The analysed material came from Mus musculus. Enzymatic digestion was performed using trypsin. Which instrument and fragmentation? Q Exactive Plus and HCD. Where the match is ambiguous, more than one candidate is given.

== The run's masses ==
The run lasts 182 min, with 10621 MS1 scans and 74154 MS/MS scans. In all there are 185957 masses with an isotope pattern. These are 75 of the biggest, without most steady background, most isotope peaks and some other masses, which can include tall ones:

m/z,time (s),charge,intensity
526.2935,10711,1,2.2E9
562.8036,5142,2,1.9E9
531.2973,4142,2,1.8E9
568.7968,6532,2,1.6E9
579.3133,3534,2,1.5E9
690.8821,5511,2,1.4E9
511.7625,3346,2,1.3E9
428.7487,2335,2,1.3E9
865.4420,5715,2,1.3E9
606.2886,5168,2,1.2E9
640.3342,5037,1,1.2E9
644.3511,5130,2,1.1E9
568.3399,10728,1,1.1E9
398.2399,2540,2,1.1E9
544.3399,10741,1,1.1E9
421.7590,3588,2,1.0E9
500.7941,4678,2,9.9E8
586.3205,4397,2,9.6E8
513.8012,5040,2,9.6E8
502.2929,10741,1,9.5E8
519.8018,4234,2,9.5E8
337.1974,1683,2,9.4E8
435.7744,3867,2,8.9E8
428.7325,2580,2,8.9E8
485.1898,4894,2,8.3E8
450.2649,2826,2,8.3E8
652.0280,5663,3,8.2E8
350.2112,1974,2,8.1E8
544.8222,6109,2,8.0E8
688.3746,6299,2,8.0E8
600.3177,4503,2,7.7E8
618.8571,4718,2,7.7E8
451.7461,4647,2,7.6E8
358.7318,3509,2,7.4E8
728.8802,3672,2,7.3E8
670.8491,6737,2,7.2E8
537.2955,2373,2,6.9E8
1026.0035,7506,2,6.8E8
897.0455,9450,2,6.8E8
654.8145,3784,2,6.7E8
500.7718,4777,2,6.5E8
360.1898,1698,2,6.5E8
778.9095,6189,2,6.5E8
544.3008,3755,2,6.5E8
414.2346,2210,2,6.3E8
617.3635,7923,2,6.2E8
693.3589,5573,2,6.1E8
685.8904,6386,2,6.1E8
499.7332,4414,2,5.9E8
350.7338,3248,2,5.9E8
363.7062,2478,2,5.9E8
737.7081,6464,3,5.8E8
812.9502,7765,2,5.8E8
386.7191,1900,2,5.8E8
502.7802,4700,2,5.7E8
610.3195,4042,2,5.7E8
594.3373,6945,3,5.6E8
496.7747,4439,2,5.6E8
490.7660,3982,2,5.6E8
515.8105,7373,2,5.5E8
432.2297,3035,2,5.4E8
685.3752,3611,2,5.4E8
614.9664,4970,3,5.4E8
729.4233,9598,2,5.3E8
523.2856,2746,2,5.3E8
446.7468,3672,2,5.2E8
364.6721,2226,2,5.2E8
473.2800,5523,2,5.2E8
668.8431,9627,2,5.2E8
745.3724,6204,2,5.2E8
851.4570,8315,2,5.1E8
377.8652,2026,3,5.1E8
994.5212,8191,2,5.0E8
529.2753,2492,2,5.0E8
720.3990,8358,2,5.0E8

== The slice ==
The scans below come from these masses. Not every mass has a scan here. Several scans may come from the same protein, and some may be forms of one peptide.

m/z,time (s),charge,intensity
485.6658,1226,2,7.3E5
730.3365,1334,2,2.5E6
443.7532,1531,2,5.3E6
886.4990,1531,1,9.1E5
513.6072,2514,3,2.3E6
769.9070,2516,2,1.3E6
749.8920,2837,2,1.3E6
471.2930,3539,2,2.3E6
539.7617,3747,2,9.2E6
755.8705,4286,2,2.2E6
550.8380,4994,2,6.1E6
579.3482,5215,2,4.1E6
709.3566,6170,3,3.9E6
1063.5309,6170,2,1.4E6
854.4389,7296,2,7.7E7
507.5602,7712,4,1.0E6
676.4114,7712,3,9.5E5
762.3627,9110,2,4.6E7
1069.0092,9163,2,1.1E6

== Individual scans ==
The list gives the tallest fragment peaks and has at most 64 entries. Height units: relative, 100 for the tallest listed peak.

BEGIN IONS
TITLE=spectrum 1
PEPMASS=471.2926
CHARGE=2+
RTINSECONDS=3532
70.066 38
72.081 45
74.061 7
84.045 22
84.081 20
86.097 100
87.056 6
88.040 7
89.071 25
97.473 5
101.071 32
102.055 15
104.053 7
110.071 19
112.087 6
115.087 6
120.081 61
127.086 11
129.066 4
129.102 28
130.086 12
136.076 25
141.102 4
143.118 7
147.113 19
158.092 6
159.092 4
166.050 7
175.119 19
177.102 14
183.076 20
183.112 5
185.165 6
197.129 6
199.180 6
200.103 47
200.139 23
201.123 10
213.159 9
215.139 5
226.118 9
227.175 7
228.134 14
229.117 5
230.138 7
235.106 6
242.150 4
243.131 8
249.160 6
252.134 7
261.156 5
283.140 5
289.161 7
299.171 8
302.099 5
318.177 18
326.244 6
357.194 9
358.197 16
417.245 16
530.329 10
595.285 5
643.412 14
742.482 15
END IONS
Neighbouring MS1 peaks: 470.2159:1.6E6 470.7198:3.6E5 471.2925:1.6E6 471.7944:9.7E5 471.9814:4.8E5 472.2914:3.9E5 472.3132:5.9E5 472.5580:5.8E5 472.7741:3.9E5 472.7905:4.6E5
Candidates:
1. AQVILVGNK (50%)
2. AQVLLVGNK (50%)
Mass alone cannot separate the I and L versions.
Ion assignments (top candidate):
147.113: y1+
261.156: y2+
318.177: y3+
417.245: y4+
530.329: y5+
643.412: y6+
742.482: y7+
200.103: b2+
299.171: b3+
129.102: y1-H2O+
130.086: y1-NH3+
183.076: b2-NH3+
326.244: internal VIL
72.081: imm. V
84.045: imm. Q-NH3
84.081: imm. K-NH3
86.097: imm. L/I
87.056: imm. N
101.071: imm. Q

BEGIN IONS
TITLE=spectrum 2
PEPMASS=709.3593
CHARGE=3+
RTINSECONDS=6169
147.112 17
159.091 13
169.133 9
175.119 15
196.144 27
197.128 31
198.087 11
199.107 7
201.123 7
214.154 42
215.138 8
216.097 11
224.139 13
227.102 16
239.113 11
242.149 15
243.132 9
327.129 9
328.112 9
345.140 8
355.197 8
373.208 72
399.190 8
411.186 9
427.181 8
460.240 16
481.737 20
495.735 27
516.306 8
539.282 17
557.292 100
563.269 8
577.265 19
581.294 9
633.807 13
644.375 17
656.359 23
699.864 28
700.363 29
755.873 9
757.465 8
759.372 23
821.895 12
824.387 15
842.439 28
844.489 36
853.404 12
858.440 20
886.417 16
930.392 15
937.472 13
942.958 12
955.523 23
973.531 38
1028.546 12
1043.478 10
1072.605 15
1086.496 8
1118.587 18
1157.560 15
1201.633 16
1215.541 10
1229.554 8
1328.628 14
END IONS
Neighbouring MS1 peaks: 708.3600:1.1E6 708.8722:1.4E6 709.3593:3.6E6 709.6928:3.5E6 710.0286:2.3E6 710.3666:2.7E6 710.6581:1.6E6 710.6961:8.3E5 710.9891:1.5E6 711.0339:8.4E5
Candidates:
1. QIIEDQSGHYIWVPSPEK (99%)
Ion assignments:
147.112: y1+
373.208: y3+
460.240: y4+
557.292: y5+
656.359: y6+
842.439: y7+
955.523: y8+
1118.587: y9+
821.895: y14++
886.417: y15++
942.958: y16++
242.149: b2+
355.197: y3-H2O+
539.282: y5-H2O+
755.873: y13-NH3++
224.139: b2-H2O+
581.294: b5-H2O+
853.404: b8-H2O+
495.735: b9-H2O++
577.265: b10-H2O++
633.807: b11-H2O++
214.154: a2+
169.133: internal VP-CO
197.128: internal VP
198.087: internal QS-H2O
199.107: internal PE-CO
215.138: internal IE-CO
216.097: internal QS
227.102: internal PE
243.132: internal IE
411.186: internal PSPE
159.091: imm. W

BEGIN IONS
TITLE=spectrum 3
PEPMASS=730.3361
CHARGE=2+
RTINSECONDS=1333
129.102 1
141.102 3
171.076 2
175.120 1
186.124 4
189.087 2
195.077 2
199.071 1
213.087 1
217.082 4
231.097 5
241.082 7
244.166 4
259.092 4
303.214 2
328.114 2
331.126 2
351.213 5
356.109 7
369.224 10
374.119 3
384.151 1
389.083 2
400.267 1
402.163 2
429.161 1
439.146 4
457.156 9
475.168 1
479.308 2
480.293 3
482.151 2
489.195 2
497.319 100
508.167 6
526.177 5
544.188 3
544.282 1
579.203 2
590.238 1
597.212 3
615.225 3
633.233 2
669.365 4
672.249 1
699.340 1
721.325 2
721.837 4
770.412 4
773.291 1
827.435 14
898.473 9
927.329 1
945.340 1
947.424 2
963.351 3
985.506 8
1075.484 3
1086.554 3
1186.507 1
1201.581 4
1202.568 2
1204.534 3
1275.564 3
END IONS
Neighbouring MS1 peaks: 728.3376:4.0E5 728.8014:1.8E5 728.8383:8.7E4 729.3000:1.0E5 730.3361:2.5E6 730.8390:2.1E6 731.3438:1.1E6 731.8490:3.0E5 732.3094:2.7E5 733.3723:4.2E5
Candidates:
1. EEDTSAGTGDPPRK (99%)
Ion assignments:
303.214: y2+
400.267: y3+
497.319: y4+
669.365: y6+
770.412: y7+
827.435: y8+
898.473: y9+
985.506: y10+
1086.554: y11+
1201.581: y12+
259.092: b2+
374.119: b3+
475.168: b4+
633.233: b6+
963.351: b10+
129.102: y1-H2O+
479.308: y4-H2O+
480.293: y4-NH3+
241.082: b2-H2O+
356.109: b3-H2O+
457.156: b4-H2O+
544.188: b5-H2O+
615.225: b6-H2O+
672.249: b7-H2O+
773.291: b8-H2O+
945.340: b10-H2O+
231.097: a2+
721.325: precursor-H2O++
171.076: internal TS-H2O
189.087: internal TS
199.071: internal DT-H2O
213.087: internal DP
217.082: internal DT
331.126: internal GTGD
351.213: internal PPR

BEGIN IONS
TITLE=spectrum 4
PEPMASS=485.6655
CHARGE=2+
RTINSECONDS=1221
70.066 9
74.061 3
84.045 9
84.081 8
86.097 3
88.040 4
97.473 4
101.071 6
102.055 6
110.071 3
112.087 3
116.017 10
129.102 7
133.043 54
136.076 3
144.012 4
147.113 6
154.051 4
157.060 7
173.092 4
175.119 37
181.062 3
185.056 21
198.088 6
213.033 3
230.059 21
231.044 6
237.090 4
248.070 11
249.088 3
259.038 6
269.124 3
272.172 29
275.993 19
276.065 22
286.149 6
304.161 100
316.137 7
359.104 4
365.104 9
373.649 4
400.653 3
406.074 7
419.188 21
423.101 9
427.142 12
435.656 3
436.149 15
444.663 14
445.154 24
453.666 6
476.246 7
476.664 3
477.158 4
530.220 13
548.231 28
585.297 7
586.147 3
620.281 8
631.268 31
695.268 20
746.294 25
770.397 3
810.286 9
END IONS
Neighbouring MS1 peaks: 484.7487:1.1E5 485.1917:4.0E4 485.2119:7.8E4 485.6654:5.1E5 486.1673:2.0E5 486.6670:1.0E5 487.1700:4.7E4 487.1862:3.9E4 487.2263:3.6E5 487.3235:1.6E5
Candidates:
1. C[+57.0215]DM[+15.9949]EDER (99%)
Ion assignments:
175.119: y1+
304.161: y2+
419.188: y3+
548.231: y4+
695.268: y5+
810.286: y6+
276.065: b2+
423.101: b3+
286.149: y2-H2O+
530.220: y4-H2O+
631.268: y5-CH4SO+
746.294: y6-CH4SO+
359.104: b3-CH4SO+
133.043: a1+
248.070: a2+
453.666: precursor-CH4SO++
476.664: precursor-H2O++
84.045: imm. E-H2O
88.040: imm. D
102.055: imm. E
112.087: imm. R-NH3

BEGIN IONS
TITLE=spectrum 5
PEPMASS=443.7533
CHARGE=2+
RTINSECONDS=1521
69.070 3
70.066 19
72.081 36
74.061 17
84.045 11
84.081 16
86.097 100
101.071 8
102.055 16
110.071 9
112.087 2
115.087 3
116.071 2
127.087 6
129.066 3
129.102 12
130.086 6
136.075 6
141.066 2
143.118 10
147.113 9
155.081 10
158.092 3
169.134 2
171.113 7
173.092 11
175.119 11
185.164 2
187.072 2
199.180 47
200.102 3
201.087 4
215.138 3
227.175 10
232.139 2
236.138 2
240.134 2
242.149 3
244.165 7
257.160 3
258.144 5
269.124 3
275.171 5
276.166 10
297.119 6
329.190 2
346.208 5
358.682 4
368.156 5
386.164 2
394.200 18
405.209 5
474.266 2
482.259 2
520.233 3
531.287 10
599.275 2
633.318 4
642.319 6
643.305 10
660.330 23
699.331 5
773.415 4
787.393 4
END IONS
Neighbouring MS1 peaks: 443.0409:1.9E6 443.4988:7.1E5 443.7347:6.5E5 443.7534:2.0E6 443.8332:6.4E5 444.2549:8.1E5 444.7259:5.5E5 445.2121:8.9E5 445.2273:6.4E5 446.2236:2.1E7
Candidates:
1. IIEGGAAQK (99%)
Ion assignments:
147.113: y1+
275.171: y2+
346.208: y3+
474.266: y5+
531.287: y6+
660.330: y7+
773.415: y8+
227.175: b2+
129.102: y1-H2O+
130.086: y1-NH3+
257.160: y2-H2O+
258.144: y2-NH3+
642.319: y7-H2O+
643.305: y7-NH3+
199.180: a2+
129.066: internal GA
187.072: internal EG
200.102: internal AQ
84.045: imm. E-H2O
84.081: imm. K-NH3
86.097: imm. L/I
101.071: imm. Q
102.055: imm. E

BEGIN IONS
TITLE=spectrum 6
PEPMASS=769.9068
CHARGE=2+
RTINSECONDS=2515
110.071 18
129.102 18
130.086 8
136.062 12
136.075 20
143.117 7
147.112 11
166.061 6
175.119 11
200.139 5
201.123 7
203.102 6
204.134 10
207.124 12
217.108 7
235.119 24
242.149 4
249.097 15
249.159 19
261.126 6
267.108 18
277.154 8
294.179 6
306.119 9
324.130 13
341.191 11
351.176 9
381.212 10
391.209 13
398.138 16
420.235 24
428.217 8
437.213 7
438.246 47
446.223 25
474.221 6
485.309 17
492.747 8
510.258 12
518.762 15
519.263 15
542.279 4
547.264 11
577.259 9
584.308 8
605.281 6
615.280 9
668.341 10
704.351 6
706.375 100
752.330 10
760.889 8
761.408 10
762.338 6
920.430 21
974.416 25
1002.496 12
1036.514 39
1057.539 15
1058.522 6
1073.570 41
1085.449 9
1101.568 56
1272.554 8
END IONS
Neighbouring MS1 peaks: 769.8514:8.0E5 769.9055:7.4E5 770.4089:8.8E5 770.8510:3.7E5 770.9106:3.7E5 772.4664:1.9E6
Candidates:
1. SPSRPFQTTVPHGK (90%)
Ion assignments:
147.112: y1+
204.134: y2+
341.191: y3+
438.246: y4+
1002.496: b9+
1101.568: b10+
668.341: b12++
129.102: y1-H2O+
130.086: y1-NH3+
420.235: y4-H2O+
492.747: b9-H2O++
542.279: b10-H2O++
1073.570: a10+
391.209: internal VPHG
110.071: imm. H

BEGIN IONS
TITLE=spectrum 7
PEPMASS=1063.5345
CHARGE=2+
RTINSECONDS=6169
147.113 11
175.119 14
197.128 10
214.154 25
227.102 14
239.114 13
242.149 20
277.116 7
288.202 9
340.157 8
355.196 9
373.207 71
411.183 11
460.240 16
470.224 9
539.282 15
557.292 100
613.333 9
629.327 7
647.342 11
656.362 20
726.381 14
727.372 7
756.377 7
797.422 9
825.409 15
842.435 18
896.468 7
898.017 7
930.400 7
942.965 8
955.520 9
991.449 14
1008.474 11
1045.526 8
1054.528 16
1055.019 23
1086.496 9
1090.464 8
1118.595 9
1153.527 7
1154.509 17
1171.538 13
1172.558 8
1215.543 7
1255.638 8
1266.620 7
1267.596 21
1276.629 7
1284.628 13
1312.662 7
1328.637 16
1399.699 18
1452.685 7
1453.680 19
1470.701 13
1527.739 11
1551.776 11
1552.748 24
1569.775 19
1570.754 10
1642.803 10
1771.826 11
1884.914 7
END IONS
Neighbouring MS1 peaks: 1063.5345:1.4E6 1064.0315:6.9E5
The same neutral mass as scan 2, in a different charge state and at about the same time. Recurring here: scan 2's y3+, y4+, y5+, y6+, y7+, y8+, y9+ and y16++.
Candidates:
1. QIIEDQSGHYIWVPSPEK (99%)
Ion assignments:
147.113: y1+
373.207: y3+
460.240: y4+
557.292: y5+
656.362: y6+
842.435: y7+
955.520: y8+
1118.595: y9+
1255.638: y10+
1312.662: y11+
1399.699: y12+
1527.739: y13+
1642.803: y14+
1771.826: y15+
1884.914: y16+
942.965: y16++
242.149: b2+
1008.474: b9+
1171.538: b10+
1284.628: b11+
1470.701: b12+
1569.775: b13+
355.196: y3-H2O+
539.282: y5-H2O+
825.409: y7-NH3+
991.449: b9-NH3+
1153.527: b10-H2O+
1154.509: b10-NH3+
1266.620: b11-H2O+
1267.596: b11-NH3+
1452.685: b12-H2O+
1453.680: b12-NH3+
1551.776: b13-H2O+
1552.748: b13-NH3+
214.154: a2+
1054.528: precursor-H2O++
1055.019: precursor-NH3++
197.128: internal VP
227.102: internal PE

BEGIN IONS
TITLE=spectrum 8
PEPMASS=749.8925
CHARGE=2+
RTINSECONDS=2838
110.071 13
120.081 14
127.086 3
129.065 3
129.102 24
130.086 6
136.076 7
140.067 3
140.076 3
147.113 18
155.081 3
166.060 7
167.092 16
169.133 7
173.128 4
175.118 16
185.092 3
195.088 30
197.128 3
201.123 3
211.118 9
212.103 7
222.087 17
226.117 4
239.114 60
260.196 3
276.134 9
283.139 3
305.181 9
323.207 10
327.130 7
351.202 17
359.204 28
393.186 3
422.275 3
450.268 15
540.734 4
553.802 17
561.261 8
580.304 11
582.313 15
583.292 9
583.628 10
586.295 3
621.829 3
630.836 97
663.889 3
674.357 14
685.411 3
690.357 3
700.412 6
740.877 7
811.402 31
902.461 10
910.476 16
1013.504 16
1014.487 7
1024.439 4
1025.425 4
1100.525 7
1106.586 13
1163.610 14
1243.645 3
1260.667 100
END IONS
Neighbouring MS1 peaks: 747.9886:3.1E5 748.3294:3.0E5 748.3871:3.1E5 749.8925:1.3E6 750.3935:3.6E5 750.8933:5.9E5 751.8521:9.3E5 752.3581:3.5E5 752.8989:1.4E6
Candidates:
1. THPGPVVHLSDSPR (99%)
Ion assignments:
175.118: y1+
359.204: y3+
561.261: y5+
674.357: y6+
811.402: y7+
910.476: y8+
1106.586: y10+
553.802: y10++
1163.610: y11+
582.313: y11++
1260.667: y12+
630.836: y12++
239.114: b2+
393.186: b4+
1243.645: y12-NH3+
621.829: y12-H2O++
690.357: y13-H2O++
211.118: a2+
740.877: precursor-H2O++
127.086: internal PG-CO
155.081: internal PG
169.133: internal PV-CO
173.128: internal LS-CO
185.092: internal SP
197.128: internal PV
201.123: internal LS
351.202: internal PGPV
450.268: internal PGPVV
110.071: imm. H

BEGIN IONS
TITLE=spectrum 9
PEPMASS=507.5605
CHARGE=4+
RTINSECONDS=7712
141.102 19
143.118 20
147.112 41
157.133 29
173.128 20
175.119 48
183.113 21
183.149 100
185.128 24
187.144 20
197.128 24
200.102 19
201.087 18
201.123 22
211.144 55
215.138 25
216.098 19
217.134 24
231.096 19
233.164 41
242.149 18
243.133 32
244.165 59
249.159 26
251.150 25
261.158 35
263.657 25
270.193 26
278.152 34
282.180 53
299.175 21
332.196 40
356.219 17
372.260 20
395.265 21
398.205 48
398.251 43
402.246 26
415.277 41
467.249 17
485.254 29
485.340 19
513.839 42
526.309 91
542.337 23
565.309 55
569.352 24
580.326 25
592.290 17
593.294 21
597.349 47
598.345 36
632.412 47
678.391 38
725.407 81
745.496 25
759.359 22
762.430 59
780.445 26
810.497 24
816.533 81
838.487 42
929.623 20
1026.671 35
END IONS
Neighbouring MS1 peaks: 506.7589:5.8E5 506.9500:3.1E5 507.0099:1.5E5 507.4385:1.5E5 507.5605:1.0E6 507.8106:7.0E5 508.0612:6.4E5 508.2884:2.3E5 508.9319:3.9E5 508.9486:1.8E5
Candidates:
1. RLQQAQLYPIAIFIKPK (99%)
Ion assignments:
147.112: y1+
244.165: y2+
372.260: y3+
485.340: y4+
632.412: y5+
745.496: y6+
816.533: y7+
929.623: y8+
1026.671: y9+
513.839: y9++
270.193: b2+
398.251: b3+
526.309: b4+
263.657: b4++
597.349: b5+
299.175: b5++
725.407: b6+
838.487: b7+
569.352: a5+
810.497: a7+
282.180: internal PIA
332.196: internal AIF
395.265: internal PIAI
542.337: internal PIAIF

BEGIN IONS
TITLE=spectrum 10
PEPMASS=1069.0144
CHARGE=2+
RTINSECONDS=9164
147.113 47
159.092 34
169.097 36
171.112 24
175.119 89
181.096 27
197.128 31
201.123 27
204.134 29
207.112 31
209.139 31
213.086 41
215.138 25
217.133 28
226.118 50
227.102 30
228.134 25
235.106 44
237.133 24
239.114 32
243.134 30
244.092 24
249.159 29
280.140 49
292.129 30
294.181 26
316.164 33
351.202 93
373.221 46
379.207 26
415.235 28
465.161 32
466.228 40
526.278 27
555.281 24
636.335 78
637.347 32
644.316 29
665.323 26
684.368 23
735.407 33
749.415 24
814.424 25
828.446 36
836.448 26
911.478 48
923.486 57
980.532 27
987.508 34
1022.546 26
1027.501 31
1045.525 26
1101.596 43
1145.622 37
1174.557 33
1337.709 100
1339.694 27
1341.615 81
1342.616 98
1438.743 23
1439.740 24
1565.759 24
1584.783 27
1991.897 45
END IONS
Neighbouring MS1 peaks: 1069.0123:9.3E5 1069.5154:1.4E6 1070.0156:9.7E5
Candidates:
1. YADDSFTPAFVSTVGIDFK[+57.0215] (65%)
2. YADDSFTPAFVSTVGID[+57.0215]FK (10%)
Positional isomers that this scan does not fully resolve.
Ion assignments (top candidate):
204.134: y1+
351.202: y2+
466.228: y3+
636.335: y5+
735.407: y6+
836.448: y7+
923.486: y8+
1022.546: y9+
1337.709: y12+
1438.743: y13+
235.106: b2+
465.161: b4+
207.112: a2+
316.164: internal PAF
415.235: internal PAFV
1439.740: y13+ isotope

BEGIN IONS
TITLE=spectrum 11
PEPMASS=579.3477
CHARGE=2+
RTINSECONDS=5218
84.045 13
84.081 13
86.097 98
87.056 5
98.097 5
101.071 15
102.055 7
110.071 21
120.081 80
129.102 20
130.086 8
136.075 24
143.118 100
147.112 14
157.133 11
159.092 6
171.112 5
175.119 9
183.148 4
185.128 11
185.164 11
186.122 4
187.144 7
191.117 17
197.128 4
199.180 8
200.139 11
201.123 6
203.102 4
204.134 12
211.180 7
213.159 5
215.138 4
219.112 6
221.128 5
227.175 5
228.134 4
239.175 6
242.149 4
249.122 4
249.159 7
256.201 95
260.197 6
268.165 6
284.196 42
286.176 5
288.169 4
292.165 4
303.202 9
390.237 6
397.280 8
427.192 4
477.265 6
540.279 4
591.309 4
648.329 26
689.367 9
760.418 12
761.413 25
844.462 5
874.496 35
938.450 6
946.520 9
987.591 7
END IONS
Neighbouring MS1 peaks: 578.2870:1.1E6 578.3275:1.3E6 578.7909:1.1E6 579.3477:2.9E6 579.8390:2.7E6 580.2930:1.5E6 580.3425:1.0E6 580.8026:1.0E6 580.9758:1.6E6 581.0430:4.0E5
Candidates:
1. [+57.0215]-LLIIGNSSVGK (30%)
2. [+57.0215]-LLLIGNSSVGK (30%)
3. [+57.0215]-ILIIGNSSVGK (30%)
Mass alone cannot separate the I and L versions.
Ion assignments (top candidate):
147.112: y1+
204.134: y2+
303.202: y3+
390.237: y4+
477.265: y5+
591.309: y6+
648.329: y7+
761.413: y8+
874.496: y9+
171.112: b1+
284.196: b2+
397.280: b3+
129.102: y1-H2O+
130.086: y1-NH3+
186.122: y2-H2O+
286.176: y3-NH3+
143.118: a1+
256.201: a2+
199.180: internal LI-CO
227.175: internal LI
84.081: imm. K-NH3
86.097: imm. L/I
87.056: imm. N

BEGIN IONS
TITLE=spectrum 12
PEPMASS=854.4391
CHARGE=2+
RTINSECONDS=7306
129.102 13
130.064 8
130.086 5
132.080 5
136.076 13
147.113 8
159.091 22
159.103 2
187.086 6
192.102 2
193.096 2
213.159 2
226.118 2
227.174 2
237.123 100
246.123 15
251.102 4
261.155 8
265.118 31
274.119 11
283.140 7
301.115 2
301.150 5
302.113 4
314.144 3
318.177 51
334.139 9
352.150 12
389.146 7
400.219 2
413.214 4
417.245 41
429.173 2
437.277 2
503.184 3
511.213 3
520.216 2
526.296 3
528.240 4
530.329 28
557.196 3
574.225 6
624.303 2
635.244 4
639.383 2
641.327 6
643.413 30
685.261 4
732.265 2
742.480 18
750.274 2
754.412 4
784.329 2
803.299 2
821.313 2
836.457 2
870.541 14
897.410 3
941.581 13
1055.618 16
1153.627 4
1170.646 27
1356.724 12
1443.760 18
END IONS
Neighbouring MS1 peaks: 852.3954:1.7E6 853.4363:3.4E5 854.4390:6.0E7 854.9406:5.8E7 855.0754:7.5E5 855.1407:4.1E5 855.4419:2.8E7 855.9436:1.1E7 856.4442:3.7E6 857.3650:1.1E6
Candidates:
1. TYSWDNAQVLLVGNK (65%)
2. TYSWDNAQVILVGNK (30%)
Mass alone cannot separate the I and L versions.
Ion assignments (top candidate):
147.113: y1+
261.155: y2+
318.177: y3+
417.245: y4+
530.329: y5+
643.413: y6+
742.480: y7+
870.541: y8+
941.581: y9+
1055.618: y10+
1170.646: y11+
1356.724: y12+
1443.760: y13+
265.118: b2+
352.150: b3+
129.102: y1-H2O+
130.086: y1-NH3+
301.150: y3-NH3+
400.219: y4-NH3+
1153.627: y11-NH3+
334.139: b3-H2O+
520.216: b4-H2O+
635.244: b5-H2O+
750.274: b6-NH3+
821.313: b7-NH3+
237.123: a2+
213.159: internal VL
227.174: internal LL
246.123: internal SW-CO
251.102: internal YS
274.119: internal SW
301.115: internal DNA
302.113: internal WD
314.144: internal NAQ
389.146: internal SWD
413.214: internal NAQV
429.173: internal DNAQ
503.184: internal SWDN
136.076: imm. Y
159.091: imm. W

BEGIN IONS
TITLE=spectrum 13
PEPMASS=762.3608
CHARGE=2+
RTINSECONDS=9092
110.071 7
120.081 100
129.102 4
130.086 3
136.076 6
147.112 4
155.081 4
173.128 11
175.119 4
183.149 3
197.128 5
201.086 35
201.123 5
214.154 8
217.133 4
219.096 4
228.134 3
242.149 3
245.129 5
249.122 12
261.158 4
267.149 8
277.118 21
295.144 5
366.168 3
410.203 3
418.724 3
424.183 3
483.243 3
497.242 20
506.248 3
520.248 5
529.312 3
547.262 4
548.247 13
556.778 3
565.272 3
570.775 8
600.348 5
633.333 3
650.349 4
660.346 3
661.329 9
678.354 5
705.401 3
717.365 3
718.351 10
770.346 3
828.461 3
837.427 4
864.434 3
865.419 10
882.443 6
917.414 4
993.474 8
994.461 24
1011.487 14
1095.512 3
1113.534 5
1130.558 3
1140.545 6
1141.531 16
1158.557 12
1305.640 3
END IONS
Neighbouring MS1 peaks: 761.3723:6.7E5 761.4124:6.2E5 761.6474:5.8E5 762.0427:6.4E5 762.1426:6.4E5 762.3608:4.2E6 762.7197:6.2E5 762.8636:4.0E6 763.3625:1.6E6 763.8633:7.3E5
Candidates:
1. QLADHLGFEFFEA (99%)
Ion assignments:
219.096: y2+
366.168: y3+
242.149: b2+
565.272: b5+
678.354: b6+
882.443: b8+
1011.487: b9+
506.248: b9++
1158.557: b10+
201.086: y2-H2O+
410.203: b4-H2O+
547.262: b5-H2O+
548.247: b5-NH3+
660.346: b6-H2O+
661.329: b6-NH3+
717.365: b7-H2O+
718.351: b7-NH3+
864.434: b8-H2O+
865.419: b8-NH3+
993.474: b9-H2O+
994.461: b9-NH3+
497.242: b9-H2O++
1140.545: b10-H2O+
1141.531: b10-NH3+
570.775: b10-H2O++
214.154: a2+
1130.558: a10+
249.122: internal FE-CO
267.149: internal FF-CO
277.118: internal FE
295.144: internal FF
424.183: internal FEF
110.071: imm. H
120.081: imm. F

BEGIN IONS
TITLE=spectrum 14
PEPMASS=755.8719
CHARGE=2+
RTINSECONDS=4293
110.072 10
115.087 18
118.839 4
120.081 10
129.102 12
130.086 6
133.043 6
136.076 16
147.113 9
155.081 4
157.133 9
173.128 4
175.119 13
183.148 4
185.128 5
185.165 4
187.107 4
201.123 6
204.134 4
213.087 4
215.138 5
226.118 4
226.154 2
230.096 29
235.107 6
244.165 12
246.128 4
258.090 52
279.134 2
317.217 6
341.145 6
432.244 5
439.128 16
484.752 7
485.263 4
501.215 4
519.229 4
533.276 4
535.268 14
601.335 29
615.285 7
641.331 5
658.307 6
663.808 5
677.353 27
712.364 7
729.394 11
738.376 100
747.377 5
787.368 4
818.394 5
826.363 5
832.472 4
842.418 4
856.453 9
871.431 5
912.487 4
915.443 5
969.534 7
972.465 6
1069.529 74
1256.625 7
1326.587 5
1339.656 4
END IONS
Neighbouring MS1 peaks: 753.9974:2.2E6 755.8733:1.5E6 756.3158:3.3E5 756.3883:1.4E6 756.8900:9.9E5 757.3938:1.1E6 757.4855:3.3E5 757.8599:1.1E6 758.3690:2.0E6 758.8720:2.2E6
Candidates:
1. ALPC[+57.0215]PGADQPPYPK (99%)
Ion assignments:
147.113: y1+
244.165: y2+
601.335: y5+
729.394: y6+
915.443: y8+
972.465: y9+
1069.529: y10+
535.268: y10++
615.285: y11++
663.808: y12++
185.128: b2+
129.102: y1-H2O+
130.086: y1-NH3+
226.154: y2-H2O+
712.364: y6-NH3+
157.133: a2+
226.118: internal PGA
341.145: internal DQP
133.043: imm. C(cam)
136.076: imm. Y

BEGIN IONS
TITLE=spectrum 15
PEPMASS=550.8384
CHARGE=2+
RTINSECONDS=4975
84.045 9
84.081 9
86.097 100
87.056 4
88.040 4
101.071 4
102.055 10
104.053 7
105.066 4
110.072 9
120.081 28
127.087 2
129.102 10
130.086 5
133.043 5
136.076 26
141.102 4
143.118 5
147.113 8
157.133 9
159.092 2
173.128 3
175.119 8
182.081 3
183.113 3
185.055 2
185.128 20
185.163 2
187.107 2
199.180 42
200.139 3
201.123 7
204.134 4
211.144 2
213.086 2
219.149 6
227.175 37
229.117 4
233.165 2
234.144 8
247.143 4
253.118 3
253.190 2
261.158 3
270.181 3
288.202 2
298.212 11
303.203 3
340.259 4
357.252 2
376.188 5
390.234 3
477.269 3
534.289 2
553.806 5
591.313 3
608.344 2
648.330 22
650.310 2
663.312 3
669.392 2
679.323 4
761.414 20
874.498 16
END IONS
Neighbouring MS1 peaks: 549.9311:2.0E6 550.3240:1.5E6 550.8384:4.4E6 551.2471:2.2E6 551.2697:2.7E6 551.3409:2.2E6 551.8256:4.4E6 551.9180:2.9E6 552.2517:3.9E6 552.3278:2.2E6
Candidates:
1. ILIIGNSSVGK (50%)
2. LLIIGNSSVGK (25%)
3. LLLIGNSSVGK (25%)
Mass alone cannot separate the I and L versions.
Ion assignments (top candidate):
147.113: y1+
204.134: y2+
303.203: y3+
390.234: y4+
477.269: y5+
591.313: y6+
648.330: y7+
761.414: y8+
874.498: y9+
227.175: b2+
340.259: b3+
129.102: y1-H2O+
130.086: y1-NH3+
187.107: y2-NH3+
199.180: a2+
84.081: imm. K-NH3
86.097: imm. L/I
87.056: imm. N

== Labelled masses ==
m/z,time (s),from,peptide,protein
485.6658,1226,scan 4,C[+57.0215]DM[+15.9949]EDER,Rab3a (or a close relative)
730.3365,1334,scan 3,EEDTSAGTGDPPRK,Usp5
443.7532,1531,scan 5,IIEGGAAQK,Dlg3
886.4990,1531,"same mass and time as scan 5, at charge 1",IIEGGAAQK,Dlg3
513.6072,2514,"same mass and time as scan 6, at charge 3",SPSRPFQTTVPHGK,Stxbp5l
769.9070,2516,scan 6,SPSRPFQTTVPHGK,Stxbp5l
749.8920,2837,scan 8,THPGPVVHLSDSPR,Stxbp5l
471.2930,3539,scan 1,AQVILVGNK (I or L uncertain),Rab3a (or a close relative)
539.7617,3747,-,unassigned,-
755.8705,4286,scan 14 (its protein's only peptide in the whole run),ALPC[+57.0215]PGADQPPYPK,Adgra1 (rests on one peptide)
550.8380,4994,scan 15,ILIIGNSSVGK (I or L uncertain),Rab3a (or a close relative)
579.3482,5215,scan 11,[+57.0215]-LLIIGNSSVGK (I or L uncertain),Rab3a (or a close relative)
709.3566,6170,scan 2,QIIEDQSGHYIWVPSPEK,Dlg3
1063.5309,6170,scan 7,QIIEDQSGHYIWVPSPEK,Dlg3
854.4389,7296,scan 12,TYSWDNAQVLLVGNK (I or L uncertain),Rab3a (or a close relative)
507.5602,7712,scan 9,RLQQAQLYPIAIFIKPK,Dlg3
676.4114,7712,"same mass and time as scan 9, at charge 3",RLQQAQLYPIAIFIKPK,Dlg3
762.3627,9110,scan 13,QLADHLGFEFFEA,Rab3a
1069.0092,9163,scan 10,YADDSFTPAFVSTVGIDFK[+57.0215] (uncertain),"Rab3a (or a close relative), if the peptide is right"

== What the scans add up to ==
- Scans 1, 4, 11, 12, 13 and 15: 6 peptides of Ras-related protein Rab-3A (Rab3a, P63011). These scans cover residues 25-35, 122-143 and 152-164 of its 220 residues. 5 of the peptides could also come from a close relative. Scan 10 may belong here too.
- Scans 2, 5, 7 and 9: 3 peptides of Disks large homolog 3 (Dlg3, P70175). These scans cover residues 278-286, 762-778 and 831-848 of its 849 residues.
- Scans 6 and 8: 2 peptides of Syntaxin-binding protein 5-like (Stxbp5l, Q5DQR4). These scans cover residues 205-218 and 280-293 of its 1185 residues.